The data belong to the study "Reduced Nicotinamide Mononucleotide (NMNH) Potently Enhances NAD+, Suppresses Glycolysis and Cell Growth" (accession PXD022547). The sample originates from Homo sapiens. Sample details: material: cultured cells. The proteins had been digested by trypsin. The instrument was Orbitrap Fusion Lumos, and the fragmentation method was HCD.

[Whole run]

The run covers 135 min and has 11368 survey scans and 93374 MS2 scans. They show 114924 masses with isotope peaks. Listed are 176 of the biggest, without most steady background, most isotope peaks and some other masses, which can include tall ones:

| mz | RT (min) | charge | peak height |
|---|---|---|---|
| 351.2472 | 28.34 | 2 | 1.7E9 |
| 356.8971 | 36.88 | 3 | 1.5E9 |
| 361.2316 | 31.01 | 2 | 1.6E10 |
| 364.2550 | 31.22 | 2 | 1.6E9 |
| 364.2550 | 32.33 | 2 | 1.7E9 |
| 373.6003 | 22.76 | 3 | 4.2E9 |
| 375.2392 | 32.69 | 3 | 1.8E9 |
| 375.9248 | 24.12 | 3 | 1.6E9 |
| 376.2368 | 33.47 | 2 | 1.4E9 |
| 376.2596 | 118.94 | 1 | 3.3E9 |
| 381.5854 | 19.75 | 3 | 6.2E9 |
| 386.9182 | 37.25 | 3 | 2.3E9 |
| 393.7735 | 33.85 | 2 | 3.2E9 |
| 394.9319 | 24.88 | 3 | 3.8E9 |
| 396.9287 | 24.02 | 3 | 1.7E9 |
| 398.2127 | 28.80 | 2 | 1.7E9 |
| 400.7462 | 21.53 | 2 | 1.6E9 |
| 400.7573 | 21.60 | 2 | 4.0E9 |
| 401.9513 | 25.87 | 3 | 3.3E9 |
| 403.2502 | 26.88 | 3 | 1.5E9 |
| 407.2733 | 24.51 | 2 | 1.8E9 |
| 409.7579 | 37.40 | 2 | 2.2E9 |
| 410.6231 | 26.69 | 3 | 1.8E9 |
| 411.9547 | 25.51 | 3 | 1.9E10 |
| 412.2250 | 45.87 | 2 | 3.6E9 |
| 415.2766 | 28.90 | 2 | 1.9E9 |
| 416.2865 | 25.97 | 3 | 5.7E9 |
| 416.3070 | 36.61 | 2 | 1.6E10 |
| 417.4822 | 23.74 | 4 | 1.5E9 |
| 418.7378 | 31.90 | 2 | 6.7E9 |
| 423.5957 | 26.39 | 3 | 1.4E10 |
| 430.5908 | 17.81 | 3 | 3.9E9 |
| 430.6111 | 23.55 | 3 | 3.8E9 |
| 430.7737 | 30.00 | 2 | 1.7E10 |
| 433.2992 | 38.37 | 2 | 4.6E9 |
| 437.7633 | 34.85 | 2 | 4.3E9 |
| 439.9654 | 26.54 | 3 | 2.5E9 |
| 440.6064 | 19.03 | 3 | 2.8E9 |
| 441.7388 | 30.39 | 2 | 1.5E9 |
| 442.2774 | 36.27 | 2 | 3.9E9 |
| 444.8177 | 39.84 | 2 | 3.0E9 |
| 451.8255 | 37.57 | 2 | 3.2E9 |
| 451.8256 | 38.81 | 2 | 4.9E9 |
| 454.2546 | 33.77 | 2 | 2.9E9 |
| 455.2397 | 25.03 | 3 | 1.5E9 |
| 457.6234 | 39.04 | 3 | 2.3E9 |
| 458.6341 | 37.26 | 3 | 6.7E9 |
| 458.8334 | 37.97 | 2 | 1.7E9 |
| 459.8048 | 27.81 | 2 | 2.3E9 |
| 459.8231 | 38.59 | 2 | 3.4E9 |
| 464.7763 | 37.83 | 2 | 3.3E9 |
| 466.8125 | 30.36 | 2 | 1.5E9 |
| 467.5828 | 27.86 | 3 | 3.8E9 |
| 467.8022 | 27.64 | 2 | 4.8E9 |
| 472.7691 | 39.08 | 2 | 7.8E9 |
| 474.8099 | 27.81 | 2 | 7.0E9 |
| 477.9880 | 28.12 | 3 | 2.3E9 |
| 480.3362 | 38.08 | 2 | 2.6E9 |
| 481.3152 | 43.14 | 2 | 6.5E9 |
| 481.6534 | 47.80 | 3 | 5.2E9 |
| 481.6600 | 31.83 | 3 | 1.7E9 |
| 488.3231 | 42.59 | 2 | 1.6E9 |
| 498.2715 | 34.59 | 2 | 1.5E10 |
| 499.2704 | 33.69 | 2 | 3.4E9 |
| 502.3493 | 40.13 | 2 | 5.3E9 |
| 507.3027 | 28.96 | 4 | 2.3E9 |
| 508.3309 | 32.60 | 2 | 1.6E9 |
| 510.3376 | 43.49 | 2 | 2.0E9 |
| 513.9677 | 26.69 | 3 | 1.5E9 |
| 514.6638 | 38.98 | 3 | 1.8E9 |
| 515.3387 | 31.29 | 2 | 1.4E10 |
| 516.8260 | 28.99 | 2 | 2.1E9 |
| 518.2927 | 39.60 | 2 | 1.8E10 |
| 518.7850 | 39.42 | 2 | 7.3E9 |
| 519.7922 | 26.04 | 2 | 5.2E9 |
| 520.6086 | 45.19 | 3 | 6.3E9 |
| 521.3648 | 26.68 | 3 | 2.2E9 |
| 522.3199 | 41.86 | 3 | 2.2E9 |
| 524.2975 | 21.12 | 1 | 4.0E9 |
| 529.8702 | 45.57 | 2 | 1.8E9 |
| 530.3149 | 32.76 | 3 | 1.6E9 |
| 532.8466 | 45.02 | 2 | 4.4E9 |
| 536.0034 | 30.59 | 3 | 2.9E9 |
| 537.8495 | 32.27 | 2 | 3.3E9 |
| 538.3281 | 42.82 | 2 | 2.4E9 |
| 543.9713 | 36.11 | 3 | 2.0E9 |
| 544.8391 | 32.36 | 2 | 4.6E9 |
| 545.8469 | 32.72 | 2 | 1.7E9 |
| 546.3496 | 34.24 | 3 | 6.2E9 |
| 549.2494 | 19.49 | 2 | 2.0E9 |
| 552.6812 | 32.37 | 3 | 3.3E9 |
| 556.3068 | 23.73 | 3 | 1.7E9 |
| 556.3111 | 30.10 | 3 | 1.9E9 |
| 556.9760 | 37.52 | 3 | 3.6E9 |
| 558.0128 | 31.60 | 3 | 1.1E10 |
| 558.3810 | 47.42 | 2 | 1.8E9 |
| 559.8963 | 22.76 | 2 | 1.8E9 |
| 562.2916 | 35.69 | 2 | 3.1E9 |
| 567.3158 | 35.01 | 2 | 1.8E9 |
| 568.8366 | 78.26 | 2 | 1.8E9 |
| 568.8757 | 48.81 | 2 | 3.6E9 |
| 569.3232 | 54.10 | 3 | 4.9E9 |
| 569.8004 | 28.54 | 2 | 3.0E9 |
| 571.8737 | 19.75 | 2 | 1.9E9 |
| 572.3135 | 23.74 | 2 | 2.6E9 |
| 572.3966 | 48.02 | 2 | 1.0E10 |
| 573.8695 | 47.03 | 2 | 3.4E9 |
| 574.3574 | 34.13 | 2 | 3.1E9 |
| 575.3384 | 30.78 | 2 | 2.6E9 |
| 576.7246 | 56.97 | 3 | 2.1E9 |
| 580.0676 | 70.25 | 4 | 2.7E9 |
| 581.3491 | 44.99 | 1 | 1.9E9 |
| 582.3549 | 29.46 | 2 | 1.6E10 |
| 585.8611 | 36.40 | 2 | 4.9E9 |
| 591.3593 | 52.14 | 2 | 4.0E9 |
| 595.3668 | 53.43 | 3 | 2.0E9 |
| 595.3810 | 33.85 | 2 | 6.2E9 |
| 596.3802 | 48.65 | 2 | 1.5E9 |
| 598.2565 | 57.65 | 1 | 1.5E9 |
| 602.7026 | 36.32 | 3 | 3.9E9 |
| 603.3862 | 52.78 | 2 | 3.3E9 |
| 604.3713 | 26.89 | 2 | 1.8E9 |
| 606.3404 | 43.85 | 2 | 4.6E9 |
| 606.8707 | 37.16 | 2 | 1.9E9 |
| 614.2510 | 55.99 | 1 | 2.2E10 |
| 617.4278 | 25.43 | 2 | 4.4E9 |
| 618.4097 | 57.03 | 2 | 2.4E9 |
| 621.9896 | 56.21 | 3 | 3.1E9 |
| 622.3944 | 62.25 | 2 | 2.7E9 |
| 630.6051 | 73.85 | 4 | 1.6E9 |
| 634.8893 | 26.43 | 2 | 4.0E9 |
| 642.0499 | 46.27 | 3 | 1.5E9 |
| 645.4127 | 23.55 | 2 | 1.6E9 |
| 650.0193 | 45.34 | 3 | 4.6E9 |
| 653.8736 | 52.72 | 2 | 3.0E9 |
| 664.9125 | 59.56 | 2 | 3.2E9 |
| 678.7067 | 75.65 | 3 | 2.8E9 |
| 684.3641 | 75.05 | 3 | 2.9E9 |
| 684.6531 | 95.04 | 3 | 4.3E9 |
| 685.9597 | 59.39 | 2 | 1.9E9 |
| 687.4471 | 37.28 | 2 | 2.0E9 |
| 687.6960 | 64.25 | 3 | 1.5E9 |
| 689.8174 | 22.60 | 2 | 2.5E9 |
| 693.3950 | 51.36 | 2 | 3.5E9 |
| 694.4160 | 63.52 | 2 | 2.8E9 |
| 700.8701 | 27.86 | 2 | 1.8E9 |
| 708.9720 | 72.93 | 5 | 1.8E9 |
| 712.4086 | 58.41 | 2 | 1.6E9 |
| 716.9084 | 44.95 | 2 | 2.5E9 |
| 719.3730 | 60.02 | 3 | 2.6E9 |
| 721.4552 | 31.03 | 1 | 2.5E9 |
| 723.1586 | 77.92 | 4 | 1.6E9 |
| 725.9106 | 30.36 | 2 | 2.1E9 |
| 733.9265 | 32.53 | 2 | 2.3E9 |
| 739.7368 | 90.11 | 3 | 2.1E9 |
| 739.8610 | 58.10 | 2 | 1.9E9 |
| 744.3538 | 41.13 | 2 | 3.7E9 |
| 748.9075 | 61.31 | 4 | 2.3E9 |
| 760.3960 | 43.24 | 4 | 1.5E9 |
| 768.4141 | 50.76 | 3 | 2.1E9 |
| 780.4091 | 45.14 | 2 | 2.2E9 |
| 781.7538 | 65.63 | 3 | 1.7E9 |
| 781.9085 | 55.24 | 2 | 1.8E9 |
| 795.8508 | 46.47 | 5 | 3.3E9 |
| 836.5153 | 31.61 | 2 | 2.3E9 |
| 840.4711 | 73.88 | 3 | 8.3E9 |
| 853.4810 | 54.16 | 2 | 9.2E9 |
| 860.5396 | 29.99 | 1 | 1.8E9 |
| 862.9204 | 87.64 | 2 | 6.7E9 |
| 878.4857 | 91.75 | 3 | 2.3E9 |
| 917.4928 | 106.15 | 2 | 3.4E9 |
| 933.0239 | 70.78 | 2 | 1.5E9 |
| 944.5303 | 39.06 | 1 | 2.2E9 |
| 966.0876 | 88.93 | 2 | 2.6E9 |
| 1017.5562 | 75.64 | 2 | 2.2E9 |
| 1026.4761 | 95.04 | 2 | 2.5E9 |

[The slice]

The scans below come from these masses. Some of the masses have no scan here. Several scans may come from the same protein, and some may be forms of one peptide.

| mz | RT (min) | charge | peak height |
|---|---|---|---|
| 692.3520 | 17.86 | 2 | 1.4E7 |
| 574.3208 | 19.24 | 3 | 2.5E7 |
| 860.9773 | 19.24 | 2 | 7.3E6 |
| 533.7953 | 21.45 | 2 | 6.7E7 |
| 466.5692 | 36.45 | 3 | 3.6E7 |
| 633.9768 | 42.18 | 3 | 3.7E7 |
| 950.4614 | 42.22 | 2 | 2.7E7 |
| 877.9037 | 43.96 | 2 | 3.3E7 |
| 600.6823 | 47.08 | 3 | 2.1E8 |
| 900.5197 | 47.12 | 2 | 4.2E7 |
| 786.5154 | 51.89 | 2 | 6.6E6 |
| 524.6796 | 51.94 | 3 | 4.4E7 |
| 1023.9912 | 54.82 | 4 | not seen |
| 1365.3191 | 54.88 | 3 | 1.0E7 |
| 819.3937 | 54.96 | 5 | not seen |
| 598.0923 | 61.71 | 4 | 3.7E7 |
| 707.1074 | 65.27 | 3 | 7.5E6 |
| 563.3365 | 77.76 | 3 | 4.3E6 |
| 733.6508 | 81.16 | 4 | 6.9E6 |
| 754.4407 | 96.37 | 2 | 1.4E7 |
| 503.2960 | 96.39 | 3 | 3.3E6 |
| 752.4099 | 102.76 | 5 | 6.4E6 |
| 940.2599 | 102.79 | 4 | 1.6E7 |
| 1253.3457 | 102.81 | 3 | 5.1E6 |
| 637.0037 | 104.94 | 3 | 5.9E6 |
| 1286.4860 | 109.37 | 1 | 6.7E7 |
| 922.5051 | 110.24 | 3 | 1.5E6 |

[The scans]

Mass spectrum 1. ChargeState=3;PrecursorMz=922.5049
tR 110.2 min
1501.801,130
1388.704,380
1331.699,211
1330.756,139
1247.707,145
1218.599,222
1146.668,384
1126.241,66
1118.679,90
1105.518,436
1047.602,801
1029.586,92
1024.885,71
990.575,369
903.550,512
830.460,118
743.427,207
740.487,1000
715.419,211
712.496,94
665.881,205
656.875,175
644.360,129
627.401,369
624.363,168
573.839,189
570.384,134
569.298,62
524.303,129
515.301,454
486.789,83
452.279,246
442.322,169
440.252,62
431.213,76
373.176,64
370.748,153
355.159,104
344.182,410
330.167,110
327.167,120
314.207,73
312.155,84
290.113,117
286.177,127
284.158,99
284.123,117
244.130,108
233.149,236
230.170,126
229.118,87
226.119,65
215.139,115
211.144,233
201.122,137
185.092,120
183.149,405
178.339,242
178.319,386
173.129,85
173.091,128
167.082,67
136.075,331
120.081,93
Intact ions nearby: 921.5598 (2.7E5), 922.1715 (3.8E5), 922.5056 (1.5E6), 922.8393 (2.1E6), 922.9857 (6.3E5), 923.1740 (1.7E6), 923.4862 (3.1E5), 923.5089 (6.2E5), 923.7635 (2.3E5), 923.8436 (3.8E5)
Annotated peaks: 233.149 -> y2, 442.322 -> b2, 570.384 -> b3, 627.401 -> b4, 740.487 -> b5, 903.550 -> b6, 990.575 -> b7, 1047.602 -> b8, 1146.668 -> b9, 1247.707 -> b10, 215.139 -> y2-H2O, 286.177 -> y3-H2O, 1029.586 -> b8-H2O, 1330.756 -> b11-H2O, 1118.679 -> a9, 226.119 -> int. SGV-H2O, 244.130 -> int. SGV, 312.155 -> int. TVE-H2O, 330.167 -> int. TVE, 431.213 -> int. TTVE, 136.075 -> immonium Y, 230.170 -> whole tag
Proposed peptide: (tmt)-VIQGLYSGVTTVELDTLAAETAATL 90%

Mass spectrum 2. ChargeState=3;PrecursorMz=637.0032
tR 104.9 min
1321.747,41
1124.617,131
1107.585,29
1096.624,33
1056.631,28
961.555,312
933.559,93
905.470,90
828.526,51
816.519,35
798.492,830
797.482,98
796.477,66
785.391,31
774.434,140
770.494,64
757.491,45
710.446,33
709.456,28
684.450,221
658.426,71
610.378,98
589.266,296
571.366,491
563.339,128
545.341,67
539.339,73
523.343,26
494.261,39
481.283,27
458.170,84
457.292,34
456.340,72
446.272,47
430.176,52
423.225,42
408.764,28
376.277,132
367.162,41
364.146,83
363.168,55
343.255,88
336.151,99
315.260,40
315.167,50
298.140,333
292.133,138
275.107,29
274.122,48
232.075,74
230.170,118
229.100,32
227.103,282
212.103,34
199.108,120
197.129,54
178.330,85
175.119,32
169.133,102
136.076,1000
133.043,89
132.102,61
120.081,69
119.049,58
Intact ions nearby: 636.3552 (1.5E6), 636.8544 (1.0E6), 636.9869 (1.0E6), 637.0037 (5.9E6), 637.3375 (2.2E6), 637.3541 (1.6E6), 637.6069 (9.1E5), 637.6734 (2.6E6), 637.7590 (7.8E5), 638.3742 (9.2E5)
Annotated peaks: 132.102 -> y1, 292.133 -> y2, 363.168 -> y3, 589.266 -> y5, 785.391 -> y7, 343.255 -> b1, 456.340 -> b2, 571.366 -> b3, 684.450 -> b4, 798.492 -> b5, 961.555 -> b6, 1124.617 -> b7, 274.122 -> y2-H2O, 1107.585 -> b7-NH3, 315.260 -> a1, 770.494 -> a5, 933.559 -> a6, 1096.624 -> a7, 169.133 -> int. PV-CO, 197.129 -> int. PV, 199.108 -> int. PE-CO, 227.103 -> int. PE, 232.075 -> int. AC(cam), 298.140 -> int. PEA, 423.225 -> int. PVPE, 458.170 -> int. PEAC(cam), 494.261 -> int. PVPEA, 133.043 -> immonium C(cam), 136.076 -> immonium Y, 230.170 -> whole tag
Proposed peptide: (tmt)-IIDINYYPVPEAC(cam)L 99%

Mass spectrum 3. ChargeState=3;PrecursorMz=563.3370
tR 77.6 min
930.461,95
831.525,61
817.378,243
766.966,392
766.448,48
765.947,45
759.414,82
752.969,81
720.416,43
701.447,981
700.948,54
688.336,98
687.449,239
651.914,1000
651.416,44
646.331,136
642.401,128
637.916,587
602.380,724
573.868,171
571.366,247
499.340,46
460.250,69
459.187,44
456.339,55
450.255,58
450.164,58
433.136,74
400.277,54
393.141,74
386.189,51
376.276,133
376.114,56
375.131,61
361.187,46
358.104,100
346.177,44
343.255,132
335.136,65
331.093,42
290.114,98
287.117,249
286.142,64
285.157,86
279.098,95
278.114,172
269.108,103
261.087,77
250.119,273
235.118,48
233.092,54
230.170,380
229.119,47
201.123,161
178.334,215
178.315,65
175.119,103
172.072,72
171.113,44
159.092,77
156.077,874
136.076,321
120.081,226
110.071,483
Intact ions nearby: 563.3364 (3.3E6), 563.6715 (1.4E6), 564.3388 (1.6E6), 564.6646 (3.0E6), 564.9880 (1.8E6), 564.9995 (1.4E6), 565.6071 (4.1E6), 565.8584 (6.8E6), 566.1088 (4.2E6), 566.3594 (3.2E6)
Annotated peaks: 156.077 -> y1, 287.117 -> y2, 386.189 -> y3, 343.255 -> b1, 456.339 -> b2, 571.366 -> b3, 642.401 -> b4, 573.868 -> b6²⁺, 602.380 -> b7²⁺, 651.914 -> b8²⁺, 701.447 -> b9²⁺, 766.966 -> b10²⁺, 269.108 -> y2-H2O, 201.123 -> int. ID-CO, 229.119 -> int. ID, 110.071 -> immonium H, 120.081 -> immonium F, 230.170 -> whole tag
Proposed peptide: (tmt)-LIDAFK(tmt)GVVMH 99%

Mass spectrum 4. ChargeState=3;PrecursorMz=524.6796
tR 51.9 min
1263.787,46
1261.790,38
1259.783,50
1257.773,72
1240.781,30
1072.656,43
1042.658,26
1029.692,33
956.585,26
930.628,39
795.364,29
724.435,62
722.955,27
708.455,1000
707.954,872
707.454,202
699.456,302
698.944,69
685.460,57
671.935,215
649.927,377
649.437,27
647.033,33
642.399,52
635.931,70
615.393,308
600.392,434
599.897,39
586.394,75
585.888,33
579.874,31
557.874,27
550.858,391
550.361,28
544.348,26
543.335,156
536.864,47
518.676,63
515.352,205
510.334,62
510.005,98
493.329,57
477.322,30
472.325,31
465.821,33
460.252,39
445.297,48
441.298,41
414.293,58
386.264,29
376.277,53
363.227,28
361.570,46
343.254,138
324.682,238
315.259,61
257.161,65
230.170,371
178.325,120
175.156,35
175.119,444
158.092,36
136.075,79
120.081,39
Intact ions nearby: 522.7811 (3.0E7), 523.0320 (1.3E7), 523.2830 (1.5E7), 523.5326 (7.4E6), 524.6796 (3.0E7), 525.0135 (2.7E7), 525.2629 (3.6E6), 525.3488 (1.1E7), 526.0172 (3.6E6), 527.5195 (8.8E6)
Annotated peaks: 175.119 -> y1, 472.325 -> y4, 930.628 -> y6, 465.821 -> y6²⁺, 1029.692 -> y7, 515.352 -> y7²⁺, 579.874 -> y8²⁺, 615.393 -> y9²⁺, 343.254 -> b1, 414.293 -> b2, 543.335 -> b3, 642.399 -> b4, 550.858 -> b6²⁺, 600.392 -> b7²⁺, 649.927 -> b8²⁺, 699.456 -> b9²⁺, 158.092 -> y1-NH3, 257.161 -> y2-NH3, 315.259 -> a1, 518.676 -> p-H2O³⁺, 230.170 -> whole tag
Proposed peptide: (tmt)-LAEVTK(tmt)VVVR 99%

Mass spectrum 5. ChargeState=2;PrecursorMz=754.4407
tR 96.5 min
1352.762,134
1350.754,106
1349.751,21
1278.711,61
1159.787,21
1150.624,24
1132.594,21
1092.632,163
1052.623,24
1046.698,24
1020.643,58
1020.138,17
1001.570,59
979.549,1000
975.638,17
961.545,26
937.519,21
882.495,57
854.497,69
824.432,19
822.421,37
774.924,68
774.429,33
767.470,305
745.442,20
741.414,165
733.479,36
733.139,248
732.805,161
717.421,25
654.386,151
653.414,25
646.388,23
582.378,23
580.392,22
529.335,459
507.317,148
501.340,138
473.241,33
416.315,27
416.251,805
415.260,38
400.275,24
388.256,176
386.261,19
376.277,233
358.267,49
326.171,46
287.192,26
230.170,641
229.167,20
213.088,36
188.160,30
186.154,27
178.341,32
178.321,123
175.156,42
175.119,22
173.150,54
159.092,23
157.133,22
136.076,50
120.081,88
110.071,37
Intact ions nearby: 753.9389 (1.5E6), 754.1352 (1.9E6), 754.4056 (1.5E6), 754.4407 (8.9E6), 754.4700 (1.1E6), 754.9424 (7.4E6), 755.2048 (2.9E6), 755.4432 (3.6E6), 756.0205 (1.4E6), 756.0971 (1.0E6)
Annotated peaks: 376.277 -> y1, 507.317 -> y2, 654.386 -> y3, 767.470 -> y4, 882.495 -> y5, 979.549 -> y6, 1092.632 -> y7, 416.251 -> b1, 529.335 -> b2, 741.414 -> b4, 854.497 -> b5, 1001.570 -> b6, 358.267 -> y1-H2O, 961.545 -> y6-H2O, 388.256 -> a1, 501.340 -> a2, 745.442 -> p-H2O²⁺, 213.088 -> int. PD, 326.171 -> int. IPD, 473.241 -> int. PDLF, 120.081 -> immonium F, 159.092 -> immonium W, 230.170 -> whole tag
Proposed peptide: (tmt)-WIPDLFMK(tmt) 99%

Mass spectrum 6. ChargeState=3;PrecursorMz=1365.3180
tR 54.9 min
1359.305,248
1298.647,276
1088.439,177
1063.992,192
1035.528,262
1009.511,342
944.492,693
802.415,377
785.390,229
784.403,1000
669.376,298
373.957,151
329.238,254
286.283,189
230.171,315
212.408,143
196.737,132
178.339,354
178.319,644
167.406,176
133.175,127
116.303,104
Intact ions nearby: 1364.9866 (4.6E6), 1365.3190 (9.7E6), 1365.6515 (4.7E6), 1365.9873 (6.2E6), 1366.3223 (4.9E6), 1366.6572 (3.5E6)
Annotated peaks: 802.415 -> y8, 944.492 -> y10, 1298.647 -> y14, 329.238 -> b1, 669.376 -> b5, 784.403 -> b6, 1009.511 -> b9, 785.390 -> y8-NH3, 1359.305 -> p-NH3³⁺, 230.171 -> whole tag
Proposed peptide: (tmt)-VGPADDGPAPSGEEEGEGGGEAGGK(tmt)EPAADAAPGPSAAFR via the M+1 peak 60%

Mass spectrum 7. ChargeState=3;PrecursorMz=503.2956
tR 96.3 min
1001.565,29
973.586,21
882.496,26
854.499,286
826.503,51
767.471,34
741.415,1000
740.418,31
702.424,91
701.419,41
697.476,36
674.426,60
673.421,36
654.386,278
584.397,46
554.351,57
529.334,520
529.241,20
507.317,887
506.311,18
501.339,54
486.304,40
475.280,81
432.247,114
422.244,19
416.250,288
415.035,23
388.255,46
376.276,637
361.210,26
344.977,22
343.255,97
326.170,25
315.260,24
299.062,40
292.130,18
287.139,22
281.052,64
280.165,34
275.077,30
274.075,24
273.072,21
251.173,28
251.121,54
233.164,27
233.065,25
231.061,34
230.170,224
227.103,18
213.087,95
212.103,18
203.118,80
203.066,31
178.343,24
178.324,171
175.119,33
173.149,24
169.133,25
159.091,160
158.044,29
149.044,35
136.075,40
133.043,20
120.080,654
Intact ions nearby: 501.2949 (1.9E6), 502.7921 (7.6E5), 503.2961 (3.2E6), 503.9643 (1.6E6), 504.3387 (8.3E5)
Same neutral mass as scan 5, in a different charge state and at about the same time. Shared peaks include that scan's b4, b5, b6, y1, y2, y3, y4 and y5.
Annotated peaks: 376.276 -> y1, 507.317 -> y2, 654.386 -> y3, 767.471 -> y4, 882.496 -> y5, 416.250 -> b1, 529.334 -> b2, 741.415 -> b4, 854.499 -> b5, 1001.565 -> b6, 388.255 -> a1, 501.339 -> a2, 826.503 -> a5, 213.087 -> int. PD, 326.170 -> int. IPD, 120.080 -> immonium F, 159.091 -> immonium W, 230.170 -> whole tag
Proposed peptide: (tmt)-WIPDLFMK(tmt) 99%

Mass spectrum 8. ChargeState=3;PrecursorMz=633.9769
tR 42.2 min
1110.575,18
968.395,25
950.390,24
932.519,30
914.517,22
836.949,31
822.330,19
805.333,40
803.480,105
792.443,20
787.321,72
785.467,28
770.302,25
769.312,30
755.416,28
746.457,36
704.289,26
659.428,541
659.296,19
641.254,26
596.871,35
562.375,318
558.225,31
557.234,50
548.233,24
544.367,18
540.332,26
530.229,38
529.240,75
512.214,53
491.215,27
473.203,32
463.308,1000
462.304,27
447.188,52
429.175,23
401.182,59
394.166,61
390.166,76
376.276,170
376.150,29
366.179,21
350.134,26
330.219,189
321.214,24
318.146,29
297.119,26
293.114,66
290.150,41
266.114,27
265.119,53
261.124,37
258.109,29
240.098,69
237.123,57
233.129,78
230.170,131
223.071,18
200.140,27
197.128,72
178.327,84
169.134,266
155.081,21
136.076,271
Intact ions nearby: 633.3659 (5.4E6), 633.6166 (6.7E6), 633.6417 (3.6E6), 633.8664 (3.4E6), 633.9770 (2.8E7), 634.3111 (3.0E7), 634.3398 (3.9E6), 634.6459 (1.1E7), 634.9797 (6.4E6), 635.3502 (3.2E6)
Annotated peaks: 376.276 -> y1, 463.308 -> y2, 562.375 -> y3, 659.428 -> y4, 330.219 -> y4²⁺, 746.457 -> y5, 803.480 -> y6, 932.519 -> y7, 258.109 -> b2, 704.289 -> b6, 805.333 -> b7, 968.395 -> b8, 544.367 -> y3-H2O, 321.214 -> y4-H2O²⁺, 785.467 -> y6-H2O, 914.517 -> y7-H2O, 240.098 -> b2-H2O, 297.119 -> b3-H2O, 394.166 -> b4-H2O, 557.234 -> b5-H2O, 558.225 -> b5-NH3, 787.321 -> b7-H2O, 950.390 -> b8-H2O, 155.081 -> int. GP, 169.134 -> int. PV-CO, 197.128 -> int. PV, 233.129 -> int. PY-CO, 237.123 -> int. TY-CO, 261.124 -> int. PY, 265.119 -> int. TY, 293.114 -> int. YE, 318.146 -> int. GPY, 350.134 -> int. YEG, 390.166 -> int. PYE, 447.188 -> int. GPYE, 491.215 -> int. PYET, 136.076 -> immonium Y, 230.170 -> whole tag
Proposed peptide: EQGPYETYEGSPVSK(tmt) 99%

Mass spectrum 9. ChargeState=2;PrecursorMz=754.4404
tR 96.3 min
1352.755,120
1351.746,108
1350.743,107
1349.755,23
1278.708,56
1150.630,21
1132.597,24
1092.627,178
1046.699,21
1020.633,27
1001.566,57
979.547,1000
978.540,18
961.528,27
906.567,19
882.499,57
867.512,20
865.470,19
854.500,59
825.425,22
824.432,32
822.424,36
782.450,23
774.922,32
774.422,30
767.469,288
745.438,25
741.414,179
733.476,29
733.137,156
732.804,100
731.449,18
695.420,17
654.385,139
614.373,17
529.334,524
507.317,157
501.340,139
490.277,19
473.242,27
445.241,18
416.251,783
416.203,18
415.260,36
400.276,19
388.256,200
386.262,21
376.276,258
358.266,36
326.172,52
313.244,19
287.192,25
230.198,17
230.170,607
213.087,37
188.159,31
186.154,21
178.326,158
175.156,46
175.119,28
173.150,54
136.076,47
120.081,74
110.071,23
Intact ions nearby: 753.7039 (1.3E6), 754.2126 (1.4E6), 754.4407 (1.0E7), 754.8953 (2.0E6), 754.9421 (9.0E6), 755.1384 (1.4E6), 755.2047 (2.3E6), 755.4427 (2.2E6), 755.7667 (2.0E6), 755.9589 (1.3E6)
The same precursor as scan 5 and at about the same time. Recurring here: that scan's b6, y1, y2, y3, y4, y5, y6 and y7.
Annotated peaks: 376.276 -> y1, 507.317 -> y2, 654.385 -> y3, 767.469 -> y4, 882.499 -> y5, 979.547 -> y6, 490.277 -> y6²⁺, 1092.627 -> y7, 416.251 -> b1, 529.334 -> b2, 741.414 -> b4, 854.500 -> b5, 1001.566 -> b6, 1132.597 -> b7, 358.266 -> y1-H2O, 865.470 -> y5-NH3, 388.256 -> a1, 501.340 -> a2, 745.438 -> p-H2O²⁺, 213.087 -> int. PD, 326.172 -> int. IPD, 473.242 -> int. PDLF, 120.081 -> immonium F, 230.170 -> whole tag
Proposed peptide: (tmt)-WIPDLFMK(tmt) 99%

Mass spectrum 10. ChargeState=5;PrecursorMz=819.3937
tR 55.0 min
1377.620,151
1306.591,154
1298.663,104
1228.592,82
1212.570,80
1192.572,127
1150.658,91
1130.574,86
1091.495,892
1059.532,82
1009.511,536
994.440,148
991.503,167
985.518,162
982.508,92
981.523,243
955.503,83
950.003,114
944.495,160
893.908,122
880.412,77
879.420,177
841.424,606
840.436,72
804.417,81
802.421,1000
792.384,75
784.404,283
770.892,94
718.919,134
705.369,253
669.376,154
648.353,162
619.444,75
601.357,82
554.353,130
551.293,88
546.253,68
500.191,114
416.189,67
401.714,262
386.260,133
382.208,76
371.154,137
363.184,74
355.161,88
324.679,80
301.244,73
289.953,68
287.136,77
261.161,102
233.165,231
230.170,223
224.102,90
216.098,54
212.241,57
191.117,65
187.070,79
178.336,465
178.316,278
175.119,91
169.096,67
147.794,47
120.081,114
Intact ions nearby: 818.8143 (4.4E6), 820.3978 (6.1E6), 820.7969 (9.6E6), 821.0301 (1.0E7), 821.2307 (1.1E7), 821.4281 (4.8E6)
Annotated peaks: 175.119 -> y1, 551.293 -> y5, 648.353 -> y6, 324.679 -> y6²⁺, 705.369 -> y7, 802.421 -> y8, 401.714 -> y8²⁺, 944.495 -> y10, 1059.532 -> y11, 950.003 -> y18²⁺, 985.518 -> y19²⁺, 386.260 -> b2, 554.353 -> b4, 669.376 -> b5, 784.404 -> b6, 841.424 -> b7, 1009.511 -> b9, 991.503 -> b9-H2O, 301.244 -> a1, 981.523 -> a9, 169.096 -> int. PA, 187.070 -> int. AD, 355.161 -> int. PAAD, 371.154 -> int. PSGE, 120.081 -> immonium F, 230.170 -> whole tag
Proposed peptide: (tmt)-VGPADDGPAPSGEEEGEGGGEAGGK(tmt)EPAADAAPGPSAAFR 90%

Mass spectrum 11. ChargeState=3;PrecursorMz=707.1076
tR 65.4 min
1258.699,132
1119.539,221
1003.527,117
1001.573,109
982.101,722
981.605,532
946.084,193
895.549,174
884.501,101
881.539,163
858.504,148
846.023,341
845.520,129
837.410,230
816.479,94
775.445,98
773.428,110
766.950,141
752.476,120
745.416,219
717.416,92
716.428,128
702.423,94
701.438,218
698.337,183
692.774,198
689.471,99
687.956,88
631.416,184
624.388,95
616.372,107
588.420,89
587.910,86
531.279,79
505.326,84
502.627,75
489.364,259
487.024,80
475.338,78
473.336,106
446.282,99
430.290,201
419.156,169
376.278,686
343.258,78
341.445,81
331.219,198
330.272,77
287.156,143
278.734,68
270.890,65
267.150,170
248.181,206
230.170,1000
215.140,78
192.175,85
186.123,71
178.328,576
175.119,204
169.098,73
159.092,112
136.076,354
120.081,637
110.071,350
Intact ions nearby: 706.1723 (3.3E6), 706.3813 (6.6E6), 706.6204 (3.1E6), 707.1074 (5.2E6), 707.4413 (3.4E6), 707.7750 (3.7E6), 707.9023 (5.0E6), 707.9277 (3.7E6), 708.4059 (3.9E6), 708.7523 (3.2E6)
Annotated peaks: 376.278 -> y1, 489.364 -> y2, 588.420 -> y3, 689.471 -> y4, 587.910 -> y6²⁺, 631.416 -> y7²⁺, 687.956 -> y8²⁺, 752.476 -> y9²⁺, 845.520 -> y10²⁺, 331.219 -> b1, 430.290 -> b2, 616.372 -> b3, 745.416 -> b4, 858.504 -> b5, 717.416 -> a4, 701.438 -> p-NH3³⁺, 159.092 -> immonium W, 230.170 -> whole tag
Proposed peptide: (tmt)-TVWEISQK(tmt)TVLK(tmt) 99%

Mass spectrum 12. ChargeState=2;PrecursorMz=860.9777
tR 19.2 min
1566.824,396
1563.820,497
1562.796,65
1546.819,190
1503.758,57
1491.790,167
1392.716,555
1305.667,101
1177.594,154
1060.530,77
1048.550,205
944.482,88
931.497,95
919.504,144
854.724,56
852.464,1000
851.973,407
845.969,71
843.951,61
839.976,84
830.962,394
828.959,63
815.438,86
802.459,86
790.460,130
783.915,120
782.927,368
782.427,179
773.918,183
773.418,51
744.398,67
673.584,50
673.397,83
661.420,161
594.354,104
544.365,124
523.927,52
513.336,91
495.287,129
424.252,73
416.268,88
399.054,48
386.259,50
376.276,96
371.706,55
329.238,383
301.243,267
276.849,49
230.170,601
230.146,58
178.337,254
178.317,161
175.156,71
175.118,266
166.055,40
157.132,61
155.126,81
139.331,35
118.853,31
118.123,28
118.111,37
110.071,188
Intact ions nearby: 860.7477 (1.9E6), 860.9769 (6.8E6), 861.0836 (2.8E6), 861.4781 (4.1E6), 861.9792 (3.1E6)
Annotated peaks: 175.118 -> y1, 661.420 -> y3, 790.460 -> y4, 919.504 -> y5, 1048.550 -> y6, 1177.594 -> y7, 544.365 -> b3, 673.397 -> b4, 802.459 -> b5, 931.497 -> b6, 1060.530 -> b7, 1546.819 -> b9, 773.918 -> b9²⁺, 851.973 -> p-H2O²⁺, 852.464 -> p-NH3²⁺, 230.170 -> whole tag
Proposed peptide: VSK(tmt)EEEEK(tmt)ER 99%

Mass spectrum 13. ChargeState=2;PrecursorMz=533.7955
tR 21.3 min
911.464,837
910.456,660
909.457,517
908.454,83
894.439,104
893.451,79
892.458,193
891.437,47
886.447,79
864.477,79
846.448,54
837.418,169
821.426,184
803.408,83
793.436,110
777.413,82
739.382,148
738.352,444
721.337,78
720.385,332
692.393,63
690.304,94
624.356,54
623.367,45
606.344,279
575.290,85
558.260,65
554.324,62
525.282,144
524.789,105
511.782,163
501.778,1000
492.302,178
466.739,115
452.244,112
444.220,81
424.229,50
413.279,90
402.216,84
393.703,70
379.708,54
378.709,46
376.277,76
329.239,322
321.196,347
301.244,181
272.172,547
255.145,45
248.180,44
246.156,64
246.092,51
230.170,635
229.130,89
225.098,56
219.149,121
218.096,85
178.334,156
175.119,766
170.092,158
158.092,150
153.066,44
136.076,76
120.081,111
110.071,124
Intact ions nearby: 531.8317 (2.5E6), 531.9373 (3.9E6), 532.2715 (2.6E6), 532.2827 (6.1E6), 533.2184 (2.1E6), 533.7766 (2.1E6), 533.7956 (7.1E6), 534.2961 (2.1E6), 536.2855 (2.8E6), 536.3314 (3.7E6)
Annotated peaks: 175.119 -> y1, 246.156 -> y2, 575.290 -> y5, 738.352 -> y6, 329.239 -> b1, 492.302 -> b2, 606.344 -> b3, 720.385 -> b4, 821.426 -> b5, 158.092 -> y1-NH3, 229.130 -> y2-NH3, 444.220 -> y4-NH3, 558.260 -> y5-NH3, 301.244 -> a1, 692.393 -> a4, 793.436 -> a5, 524.789 -> p-H2O²⁺, 525.282 -> p-NH3²⁺, 136.076 -> immonium Y, 230.170 -> whole tag
Proposed peptide: (tmt)-VYNNTAR 99%

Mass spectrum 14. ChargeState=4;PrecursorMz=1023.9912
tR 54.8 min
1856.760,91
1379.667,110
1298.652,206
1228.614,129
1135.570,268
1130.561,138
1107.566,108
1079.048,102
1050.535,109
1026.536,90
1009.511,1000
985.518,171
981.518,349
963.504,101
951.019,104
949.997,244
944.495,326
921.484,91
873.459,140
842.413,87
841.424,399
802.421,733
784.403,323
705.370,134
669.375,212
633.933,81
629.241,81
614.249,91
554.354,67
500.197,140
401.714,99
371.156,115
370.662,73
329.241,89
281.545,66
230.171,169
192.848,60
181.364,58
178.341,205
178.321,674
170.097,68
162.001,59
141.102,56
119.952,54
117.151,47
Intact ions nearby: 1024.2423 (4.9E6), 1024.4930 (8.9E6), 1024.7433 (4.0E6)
The same neutral mass as scan 10, at another charge and at about the same time. Shared peaks include scan 10's b7, b9, y7, y8, y8²⁺, y10, y18²⁺ and y19²⁺.
Annotated peaks: 705.370 -> y7, 802.421 -> y8, 401.714 -> y8²⁺, 873.459 -> y9, 944.495 -> y10, 1130.561 -> y12, 1298.652 -> y14, 921.484 -> y17²⁺, 949.997 -> y18²⁺, 985.518 -> y19²⁺, 1135.570 -> y23²⁺, 1228.614 -> y25²⁺, 329.241 -> b1, 554.354 -> b4, 669.375 -> b5, 784.403 -> b6, 841.424 -> b7, 1009.511 -> b9, 1379.667 -> b13, 981.518 -> a9, 371.156 -> int. PSGE, 500.197 -> int. PSGEE, 629.241 -> int. PSGEEE, 230.171 -> whole tag
Proposed peptide: (tmt)-VGPADDGPAPSGEEEGEGGGEAGGK(tmt)EPAADAAPGPSAAFR 90%

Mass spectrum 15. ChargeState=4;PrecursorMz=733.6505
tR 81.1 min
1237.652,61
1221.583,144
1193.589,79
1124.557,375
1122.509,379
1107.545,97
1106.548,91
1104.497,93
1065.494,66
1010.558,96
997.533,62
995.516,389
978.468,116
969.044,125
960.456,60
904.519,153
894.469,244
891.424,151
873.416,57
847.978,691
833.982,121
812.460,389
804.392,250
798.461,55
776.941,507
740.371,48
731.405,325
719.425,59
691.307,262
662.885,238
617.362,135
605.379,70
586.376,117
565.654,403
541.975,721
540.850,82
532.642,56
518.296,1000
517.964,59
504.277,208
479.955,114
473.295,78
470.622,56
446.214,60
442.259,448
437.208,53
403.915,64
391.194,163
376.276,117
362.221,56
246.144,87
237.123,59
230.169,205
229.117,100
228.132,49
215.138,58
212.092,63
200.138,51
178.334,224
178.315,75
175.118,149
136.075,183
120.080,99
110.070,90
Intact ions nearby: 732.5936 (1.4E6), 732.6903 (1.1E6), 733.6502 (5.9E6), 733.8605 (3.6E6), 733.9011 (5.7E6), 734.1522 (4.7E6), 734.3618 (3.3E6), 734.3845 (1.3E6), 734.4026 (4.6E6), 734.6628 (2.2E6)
Annotated peaks: 175.118 -> y1, 391.194 -> y3, 504.277 -> y4, 617.362 -> y5, 731.405 -> y6, 894.469 -> y7, 995.516 -> y8, 1124.557 -> y9, 1237.652 -> y10, 473.295 -> b3, 586.376 -> b4, 362.221 -> b5²⁺, 540.850 -> b6²⁺, 403.915 -> b7³⁺, 662.885 -> b8²⁺, 442.259 -> b8³⁺, 719.425 -> b9²⁺, 479.955 -> b9³⁺, 776.941 -> b10²⁺, 518.296 -> b10³⁺, 812.460 -> b11²⁺, 541.975 -> b11³⁺, 847.978 -> b12²⁺, 565.654 -> b12³⁺, 904.519 -> b13²⁺, 969.044 -> b14²⁺, 1106.548 -> y9-H2O, 1010.558 -> b15-H2O²⁺, 200.138 -> int. NL-CO, 228.132 -> int. NL, 229.117 -> int. DI, 110.070 -> immonium H, 136.075 -> immonium Y, 230.169 -> whole tag, 1107.545 -> y9-H2O iso1
Proposed peptide: (tmt)-SVGIHK(tmt)EDIDAAIETYNLLSER 99%

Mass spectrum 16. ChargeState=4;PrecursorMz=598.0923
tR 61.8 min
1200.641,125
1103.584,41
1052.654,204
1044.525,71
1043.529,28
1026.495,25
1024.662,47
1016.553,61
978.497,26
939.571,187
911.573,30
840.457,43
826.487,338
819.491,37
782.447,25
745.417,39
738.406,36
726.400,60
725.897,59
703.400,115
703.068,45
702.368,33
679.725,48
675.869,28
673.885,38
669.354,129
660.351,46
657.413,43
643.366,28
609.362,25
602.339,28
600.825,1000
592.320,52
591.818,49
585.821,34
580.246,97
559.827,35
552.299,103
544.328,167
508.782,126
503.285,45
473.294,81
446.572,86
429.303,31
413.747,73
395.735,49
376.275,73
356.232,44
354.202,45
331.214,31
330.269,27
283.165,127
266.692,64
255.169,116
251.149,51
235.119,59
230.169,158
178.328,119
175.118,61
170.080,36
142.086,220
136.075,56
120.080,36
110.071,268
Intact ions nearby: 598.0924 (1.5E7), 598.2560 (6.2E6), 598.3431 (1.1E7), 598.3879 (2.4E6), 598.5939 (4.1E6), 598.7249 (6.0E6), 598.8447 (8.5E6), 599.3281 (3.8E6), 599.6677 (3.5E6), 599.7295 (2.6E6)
Annotated peaks: no ion series assigned
Proposed peptide: unknown

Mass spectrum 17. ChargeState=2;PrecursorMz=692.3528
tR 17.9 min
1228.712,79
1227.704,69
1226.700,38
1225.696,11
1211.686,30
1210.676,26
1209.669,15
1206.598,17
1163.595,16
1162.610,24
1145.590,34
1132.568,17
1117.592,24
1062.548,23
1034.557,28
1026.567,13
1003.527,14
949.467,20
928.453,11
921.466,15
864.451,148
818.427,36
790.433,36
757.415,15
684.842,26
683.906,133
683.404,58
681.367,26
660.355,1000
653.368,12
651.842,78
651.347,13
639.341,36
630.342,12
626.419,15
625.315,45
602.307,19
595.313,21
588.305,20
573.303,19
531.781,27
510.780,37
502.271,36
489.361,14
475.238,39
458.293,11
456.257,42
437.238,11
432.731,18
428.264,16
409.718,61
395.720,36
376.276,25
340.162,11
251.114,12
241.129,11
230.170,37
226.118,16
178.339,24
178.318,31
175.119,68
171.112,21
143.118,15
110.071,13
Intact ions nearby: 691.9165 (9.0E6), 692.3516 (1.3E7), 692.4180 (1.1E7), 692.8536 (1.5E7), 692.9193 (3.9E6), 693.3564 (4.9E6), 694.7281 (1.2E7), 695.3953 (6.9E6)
Annotated peaks: 175.119 -> y1, 928.453 -> y7, 171.112 -> b2, 456.257 -> b4, 681.367 -> b6, 818.427 -> b7, 409.718 -> b7²⁺, 949.467 -> b8, 475.238 -> b8²⁺, 1062.548 -> b9, 531.781 -> b9²⁺, 639.341 -> y5-CH4SO, 864.451 -> y7-CH4SO, 1145.590 -> b10-CH4SO, 143.118 -> a2, 428.264 -> a4, 790.433 -> a7, 1034.557 -> a9, 660.355 -> p-CH4SO²⁺, 110.071 -> immonium H
Proposed peptide: VAERPQHMLM(ox)R 75%

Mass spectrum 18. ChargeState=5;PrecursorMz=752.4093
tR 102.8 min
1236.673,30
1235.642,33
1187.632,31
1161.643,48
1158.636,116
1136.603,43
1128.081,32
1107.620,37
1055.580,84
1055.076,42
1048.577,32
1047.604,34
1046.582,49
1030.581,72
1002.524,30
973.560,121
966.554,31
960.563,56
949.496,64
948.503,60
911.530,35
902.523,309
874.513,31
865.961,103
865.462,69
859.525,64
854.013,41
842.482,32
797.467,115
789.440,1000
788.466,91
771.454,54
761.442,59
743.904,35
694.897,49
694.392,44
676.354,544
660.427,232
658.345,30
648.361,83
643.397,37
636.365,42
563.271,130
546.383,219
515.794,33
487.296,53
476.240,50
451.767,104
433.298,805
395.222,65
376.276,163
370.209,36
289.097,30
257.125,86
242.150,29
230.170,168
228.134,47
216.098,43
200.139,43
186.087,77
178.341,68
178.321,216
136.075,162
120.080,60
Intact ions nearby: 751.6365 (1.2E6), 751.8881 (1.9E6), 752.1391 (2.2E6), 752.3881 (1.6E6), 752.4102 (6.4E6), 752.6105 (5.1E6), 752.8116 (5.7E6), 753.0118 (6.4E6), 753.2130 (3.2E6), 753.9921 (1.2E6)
Annotated peaks: 376.276 -> y1, 433.298 -> y2, 546.383 -> y3, 660.427 -> y4, 859.525 -> y6, 960.563 -> y7, 1107.620 -> y8, 1236.673 -> y9, 797.467 -> y10²⁺, 854.013 -> y11²⁺, 1055.076 -> y14²⁺, 1136.603 -> y15²⁺, 476.240 -> b2, 563.271 -> b3, 676.354 -> b4, 789.440 -> b5, 902.523 -> b6, 973.560 -> b7, 1030.581 -> b8, 1158.636 -> b9, 643.397 -> y4-NH3, 771.454 -> y5-NH3, 842.482 -> y6-NH3, 788.466 -> y10-H2O²⁺, 966.554 -> y13-NH3²⁺, 1046.582 -> y14-NH3²⁺, 1128.081 -> y15-NH3²⁺, 1235.642 -> y17-NH3²⁺, 658.345 -> b4-H2O, 648.361 -> a4, 761.442 -> a5, 186.087 -> int. GQ, 200.139 -> int. IN-CO, 216.098 -> int. NT, 228.134 -> int. IN, 242.150 -> int. QI, 257.125 -> int. AGQ, 289.097 -> int. C(cam)Q, 370.209 -> int. IAGQ, 120.080 -> immonium F, 136.075 -> immonium Y, 230.170 -> whole tag, 1055.580 -> y14²⁺ iso1
Proposed peptide: (tmt)-MDSLLIAGQINTYC(cam)QNIK(tmt)EFTAQNLGK(tmt) 99%

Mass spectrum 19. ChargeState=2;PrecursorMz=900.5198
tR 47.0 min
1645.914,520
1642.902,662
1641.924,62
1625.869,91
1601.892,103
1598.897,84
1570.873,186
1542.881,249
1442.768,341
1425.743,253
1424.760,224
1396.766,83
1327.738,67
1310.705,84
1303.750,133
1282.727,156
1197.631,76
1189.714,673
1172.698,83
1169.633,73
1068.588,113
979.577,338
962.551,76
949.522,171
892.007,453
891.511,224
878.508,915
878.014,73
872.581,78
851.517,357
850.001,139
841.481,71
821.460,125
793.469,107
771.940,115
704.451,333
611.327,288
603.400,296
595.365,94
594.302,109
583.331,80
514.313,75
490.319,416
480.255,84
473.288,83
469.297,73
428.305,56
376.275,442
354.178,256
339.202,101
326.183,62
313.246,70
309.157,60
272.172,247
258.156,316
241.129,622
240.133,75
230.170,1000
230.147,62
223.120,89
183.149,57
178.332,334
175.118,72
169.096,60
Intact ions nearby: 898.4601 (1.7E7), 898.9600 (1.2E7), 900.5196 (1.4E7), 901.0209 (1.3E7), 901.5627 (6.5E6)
Annotated peaks: 376.275 -> y1, 490.319 -> y2, 603.400 -> y3, 704.451 -> y4, 851.517 -> y5, 979.577 -> y6, 1189.714 -> y8, 595.365 -> y8²⁺, 1303.750 -> y9, 1542.881 -> y12, 771.940 -> y12²⁺, 850.001 -> y13²⁺, 258.156 -> b2, 611.327 -> b6, 821.460 -> b8, 949.522 -> b9, 1197.631 -> b11, 1310.705 -> b12, 1424.760 -> b13, 473.288 -> y2-NH3, 962.551 -> y6-NH3, 1172.698 -> y8-NH3, 841.481 -> y13-NH3²⁺, 241.129 -> b2-NH3, 480.255 -> b5-NH3, 594.302 -> b6-NH3, 583.331 -> a6, 793.469 -> a8, 1282.727 -> a12, 1396.766 -> a13, 891.511 -> p-H2O²⁺, 892.007 -> p-NH3²⁺, 169.096 -> int. PA, 240.133 -> int. PAA, 339.202 -> int. PIQ, 354.178 -> int. PAAN, 230.170 -> whole tag
Proposed peptide: TRPAANPIQFTLNK(tmt) 99%

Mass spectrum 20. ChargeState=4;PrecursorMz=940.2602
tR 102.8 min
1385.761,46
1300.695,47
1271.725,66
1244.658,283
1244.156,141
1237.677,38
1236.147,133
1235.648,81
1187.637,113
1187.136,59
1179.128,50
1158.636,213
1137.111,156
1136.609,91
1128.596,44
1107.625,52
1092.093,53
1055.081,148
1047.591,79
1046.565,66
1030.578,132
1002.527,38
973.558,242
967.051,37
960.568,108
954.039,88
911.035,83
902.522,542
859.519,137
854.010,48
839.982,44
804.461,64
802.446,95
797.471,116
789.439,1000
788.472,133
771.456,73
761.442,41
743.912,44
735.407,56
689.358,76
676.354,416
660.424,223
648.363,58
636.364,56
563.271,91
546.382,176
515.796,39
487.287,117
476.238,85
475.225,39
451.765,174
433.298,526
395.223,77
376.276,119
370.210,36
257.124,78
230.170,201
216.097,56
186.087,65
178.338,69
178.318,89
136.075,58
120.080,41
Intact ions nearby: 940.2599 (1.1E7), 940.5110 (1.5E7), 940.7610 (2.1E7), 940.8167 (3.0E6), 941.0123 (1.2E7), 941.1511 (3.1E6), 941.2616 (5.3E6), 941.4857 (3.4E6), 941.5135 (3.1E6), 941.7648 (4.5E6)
The same neutral mass as scan 18, in a different charge state and at about the same time. The peaks in common include that scan's y3, y4, y6, y7, y10²⁺, y11²⁺, y14²⁺ and y15²⁺.
Annotated peaks: 376.276 -> y1, 433.298 -> y2, 546.382 -> y3, 660.424 -> y4, 859.519 -> y6, 960.568 -> y7, 797.471 -> y10²⁺, 854.010 -> y11²⁺, 911.035 -> y12²⁺, 1055.081 -> y14²⁺, 1136.609 -> y15²⁺, 1187.136 -> y16²⁺, 1244.156 -> y17²⁺, 1300.695 -> y18²⁺, 476.238 -> b2, 563.271 -> b3, 676.354 -> b4, 789.439 -> b5, 902.522 -> b6, 973.558 -> b7, 1030.578 -> b8, 1158.636 -> b9, 1271.725 -> b10, 1385.761 -> b11, 771.456 -> y5-NH3, 1046.565 -> y14-NH3²⁺, 1235.648 -> y17-NH3²⁺, 648.363 -> a4, 761.442 -> a5, 186.087 -> int. GQ, 216.097 -> int. NT, 257.124 -> int. AGQ, 370.210 -> int. IAGQ, 120.080 -> immonium F, 136.075 -> immonium Y, 230.170 -> whole tag, 1137.111 -> y15²⁺ iso1, 1187.637 -> y16²⁺ iso1, 1236.147 -> y17-NH3²⁺ iso1, 1244.658 -> y17²⁺ iso1
Proposed peptide: (tmt)-MDSLLIAGQINTYC(cam)QNIK(tmt)EFTAQNLGK(tmt) 99%

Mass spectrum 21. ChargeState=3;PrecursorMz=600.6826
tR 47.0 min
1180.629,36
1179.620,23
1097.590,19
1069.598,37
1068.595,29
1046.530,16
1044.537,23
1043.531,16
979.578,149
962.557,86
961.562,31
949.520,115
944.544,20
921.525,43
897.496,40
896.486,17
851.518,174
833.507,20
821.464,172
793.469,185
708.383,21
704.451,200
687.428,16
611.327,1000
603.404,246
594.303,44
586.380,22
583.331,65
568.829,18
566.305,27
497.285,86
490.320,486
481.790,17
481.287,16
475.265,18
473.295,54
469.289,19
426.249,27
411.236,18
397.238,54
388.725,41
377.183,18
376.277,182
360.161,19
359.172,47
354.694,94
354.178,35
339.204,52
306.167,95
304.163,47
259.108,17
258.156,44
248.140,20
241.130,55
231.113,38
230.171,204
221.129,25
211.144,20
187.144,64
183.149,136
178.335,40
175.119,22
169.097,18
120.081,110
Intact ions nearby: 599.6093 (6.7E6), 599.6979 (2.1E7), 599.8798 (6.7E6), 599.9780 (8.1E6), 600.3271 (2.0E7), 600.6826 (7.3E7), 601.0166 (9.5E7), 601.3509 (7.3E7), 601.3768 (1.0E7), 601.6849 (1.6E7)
The same neutral mass as scan 19, at another charge and at about the same time. Recurring here: scan 19's b8, b9, y1, y2, y3, y4, y5 and y6.
Annotated peaks: 376.277 -> y1, 490.320 -> y2, 603.404 -> y3, 704.451 -> y4, 851.518 -> y5, 979.578 -> y6, 258.156 -> b2, 426.249 -> b4, 497.285 -> b5, 611.327 -> b6, 306.167 -> b6²⁺, 708.383 -> b7, 354.694 -> b7²⁺, 821.464 -> b8, 411.236 -> b8²⁺, 949.520 -> b9, 475.265 -> b9²⁺, 473.295 -> y2-NH3, 586.380 -> y3-NH3, 687.428 -> y4-NH3, 833.507 -> y5-H2O, 961.562 -> y6-H2O, 962.557 -> y6-NH3, 481.287 -> y6-H2O²⁺, 241.130 -> b2-NH3, 594.303 -> b6-NH3, 1179.620 -> b11-H2O, 469.289 -> a5, 583.331 -> a6, 793.469 -> a8, 921.525 -> a9, 169.097 -> int. PA, 183.149 -> int. PI-CO, 211.144 -> int. PI, 339.204 -> int. PIQ, 354.178 -> int. PAAN, 359.172 -> int. QFT-H2O, 377.183 -> int. QFT, 120.081 -> immonium F, 230.171 -> whole tag, 481.790 -> y6-H2O²⁺ iso1
Proposed peptide: TRPAANPIQFTLNK(tmt) 99%

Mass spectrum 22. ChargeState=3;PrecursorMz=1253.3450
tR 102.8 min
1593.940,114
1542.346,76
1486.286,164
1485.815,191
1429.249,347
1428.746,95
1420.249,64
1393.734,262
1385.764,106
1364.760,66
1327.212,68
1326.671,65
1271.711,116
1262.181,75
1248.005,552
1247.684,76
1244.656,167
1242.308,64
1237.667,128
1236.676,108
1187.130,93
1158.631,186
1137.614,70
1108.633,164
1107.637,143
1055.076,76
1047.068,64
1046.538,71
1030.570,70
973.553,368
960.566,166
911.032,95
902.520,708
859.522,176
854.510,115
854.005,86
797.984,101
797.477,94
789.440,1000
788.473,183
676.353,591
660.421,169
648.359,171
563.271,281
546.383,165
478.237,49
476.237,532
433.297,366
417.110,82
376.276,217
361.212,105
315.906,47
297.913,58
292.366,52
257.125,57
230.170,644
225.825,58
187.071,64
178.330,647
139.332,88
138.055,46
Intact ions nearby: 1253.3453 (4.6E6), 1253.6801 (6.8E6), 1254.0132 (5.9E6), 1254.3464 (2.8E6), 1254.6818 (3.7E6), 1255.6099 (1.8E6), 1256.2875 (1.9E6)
Same neutral mass as scan 20, in a different charge state and at about the same time. The peaks in common include that scan's y4, y6, y7, y10²⁺, y11²⁺, y12²⁺, y14²⁺ and y16²⁺.
Annotated peaks: 376.276 -> y1, 433.297 -> y2, 546.383 -> y3, 660.421 -> y4, 788.473 -> y5, 859.522 -> y6, 960.566 -> y7, 1107.637 -> y8, 1236.676 -> y9, 1593.940 -> y10, 797.477 -> y10²⁺, 854.005 -> y11²⁺, 911.032 -> y12²⁺, 1055.076 -> y14²⁺, 1187.130 -> y16²⁺, 1428.746 -> y21²⁺, 361.212 -> b1, 476.237 -> b2, 563.271 -> b3, 676.353 -> b4, 789.440 -> b5, 902.520 -> b6, 973.553 -> b7, 1030.570 -> b8, 1158.631 -> b9, 1271.711 -> b10, 1385.764 -> b11, 1420.249 -> y21-NH3²⁺, 648.359 -> a4, 1247.684 -> p-NH3³⁺, 257.125 -> int. AGQ, 230.170 -> whole tag, 797.984 -> y10²⁺ iso1, 854.510 -> y11²⁺ iso1, 1108.633 -> y8 iso1
Proposed peptide: (tmt)-MDSLLIAGQINTYC(cam)QNIK(tmt)EFTAQNLGK(tmt) 99%

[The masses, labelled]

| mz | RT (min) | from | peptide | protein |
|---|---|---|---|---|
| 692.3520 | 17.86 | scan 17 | VAERPQHMLM(ox)R (uncertain) | RRM1, if the peptide is right |
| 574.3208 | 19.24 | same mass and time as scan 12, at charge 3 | VSK(tmt)EEEEK(tmt)ER | RRM1 |
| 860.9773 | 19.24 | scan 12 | VSK(tmt)EEEEK(tmt)ER | RRM1 |
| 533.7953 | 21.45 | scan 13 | (tmt)-VYNNTAR | RRM1 |
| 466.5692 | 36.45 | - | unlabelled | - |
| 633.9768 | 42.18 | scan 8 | EQGPYETYEGSPVSK(tmt) | RRM1 |
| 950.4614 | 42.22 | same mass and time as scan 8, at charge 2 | EQGPYETYEGSPVSK(tmt) | RRM1 |
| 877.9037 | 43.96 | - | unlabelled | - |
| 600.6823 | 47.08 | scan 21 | TRPAANPIQFTLNK(tmt) | RRM1 |
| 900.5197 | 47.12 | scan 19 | TRPAANPIQFTLNK(tmt) | RRM1 |
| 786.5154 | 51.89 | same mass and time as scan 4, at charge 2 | (tmt)-LAEVTK(tmt)VVVR | RRM1 |
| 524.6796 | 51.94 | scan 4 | (tmt)-LAEVTK(tmt)VVVR | RRM1 |
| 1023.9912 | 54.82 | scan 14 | (tmt)-VGPADDGPAPSGEEEGEGGGEAGGK(tmt)EPAADAAPGPSAAFR | GTF3C4 |
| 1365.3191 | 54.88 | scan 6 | (tmt)-VGPADDGPAPSGEEEGEGGGEAGGK(tmt)EPAADAAPGPSAAFR via the M+1 peak (uncertain) | GTF3C4, if the peptide is right |
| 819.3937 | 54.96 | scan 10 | (tmt)-VGPADDGPAPSGEEEGEGGGEAGGK(tmt)EPAADAAPGPSAAFR | GTF3C4 |
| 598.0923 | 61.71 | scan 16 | unlabelled | - |
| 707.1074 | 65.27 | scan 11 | (tmt)-TVWEISQK(tmt)TVLK(tmt) | RRM1 |
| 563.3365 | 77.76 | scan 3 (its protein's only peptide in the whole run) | (tmt)-LIDAFK(tmt)GVVMH | WDR82 (rests on one peptide) |
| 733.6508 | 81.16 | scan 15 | (tmt)-SVGIHK(tmt)EDIDAAIETYNLLSER | RRM1 |
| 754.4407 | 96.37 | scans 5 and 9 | (tmt)-WIPDLFMK(tmt) | RRM1 |
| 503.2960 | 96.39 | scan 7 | (tmt)-WIPDLFMK(tmt) | RRM1 |
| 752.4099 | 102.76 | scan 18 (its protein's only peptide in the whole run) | (tmt)-MDSLLIAGQINTYC(cam)QNIK(tmt)EFTAQNLGK(tmt) | EIF3H (rests on one peptide) |
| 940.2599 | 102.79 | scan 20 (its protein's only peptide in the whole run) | (tmt)-MDSLLIAGQINTYC(cam)QNIK(tmt)EFTAQNLGK(tmt) | EIF3H (rests on one peptide) |
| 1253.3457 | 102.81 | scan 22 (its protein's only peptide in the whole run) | (tmt)-MDSLLIAGQINTYC(cam)QNIK(tmt)EFTAQNLGK(tmt) | EIF3H (rests on one peptide) |
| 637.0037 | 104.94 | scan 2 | (tmt)-IIDINYYPVPEAC(cam)L | RRM1 |
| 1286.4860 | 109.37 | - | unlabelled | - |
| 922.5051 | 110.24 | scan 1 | (tmt)-VIQGLYSGVTTVELDTLAAETAATL | RRM1 |

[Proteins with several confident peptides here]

- Scans 1, 2, 4, 5, 7, 8, 9, 11, 12, 13, 15, 19 and 21: 10 peptides of Ribonucleoside-diphosphate reductase large subunit (RRM1, P23921). These scans cover residues 43-67, 175-196, 278-284, 333-340, 466-475, 480-493, 549-563, 682-693, 741-754 and 763-772 of its 792 residues. Scan 17 may belong here too.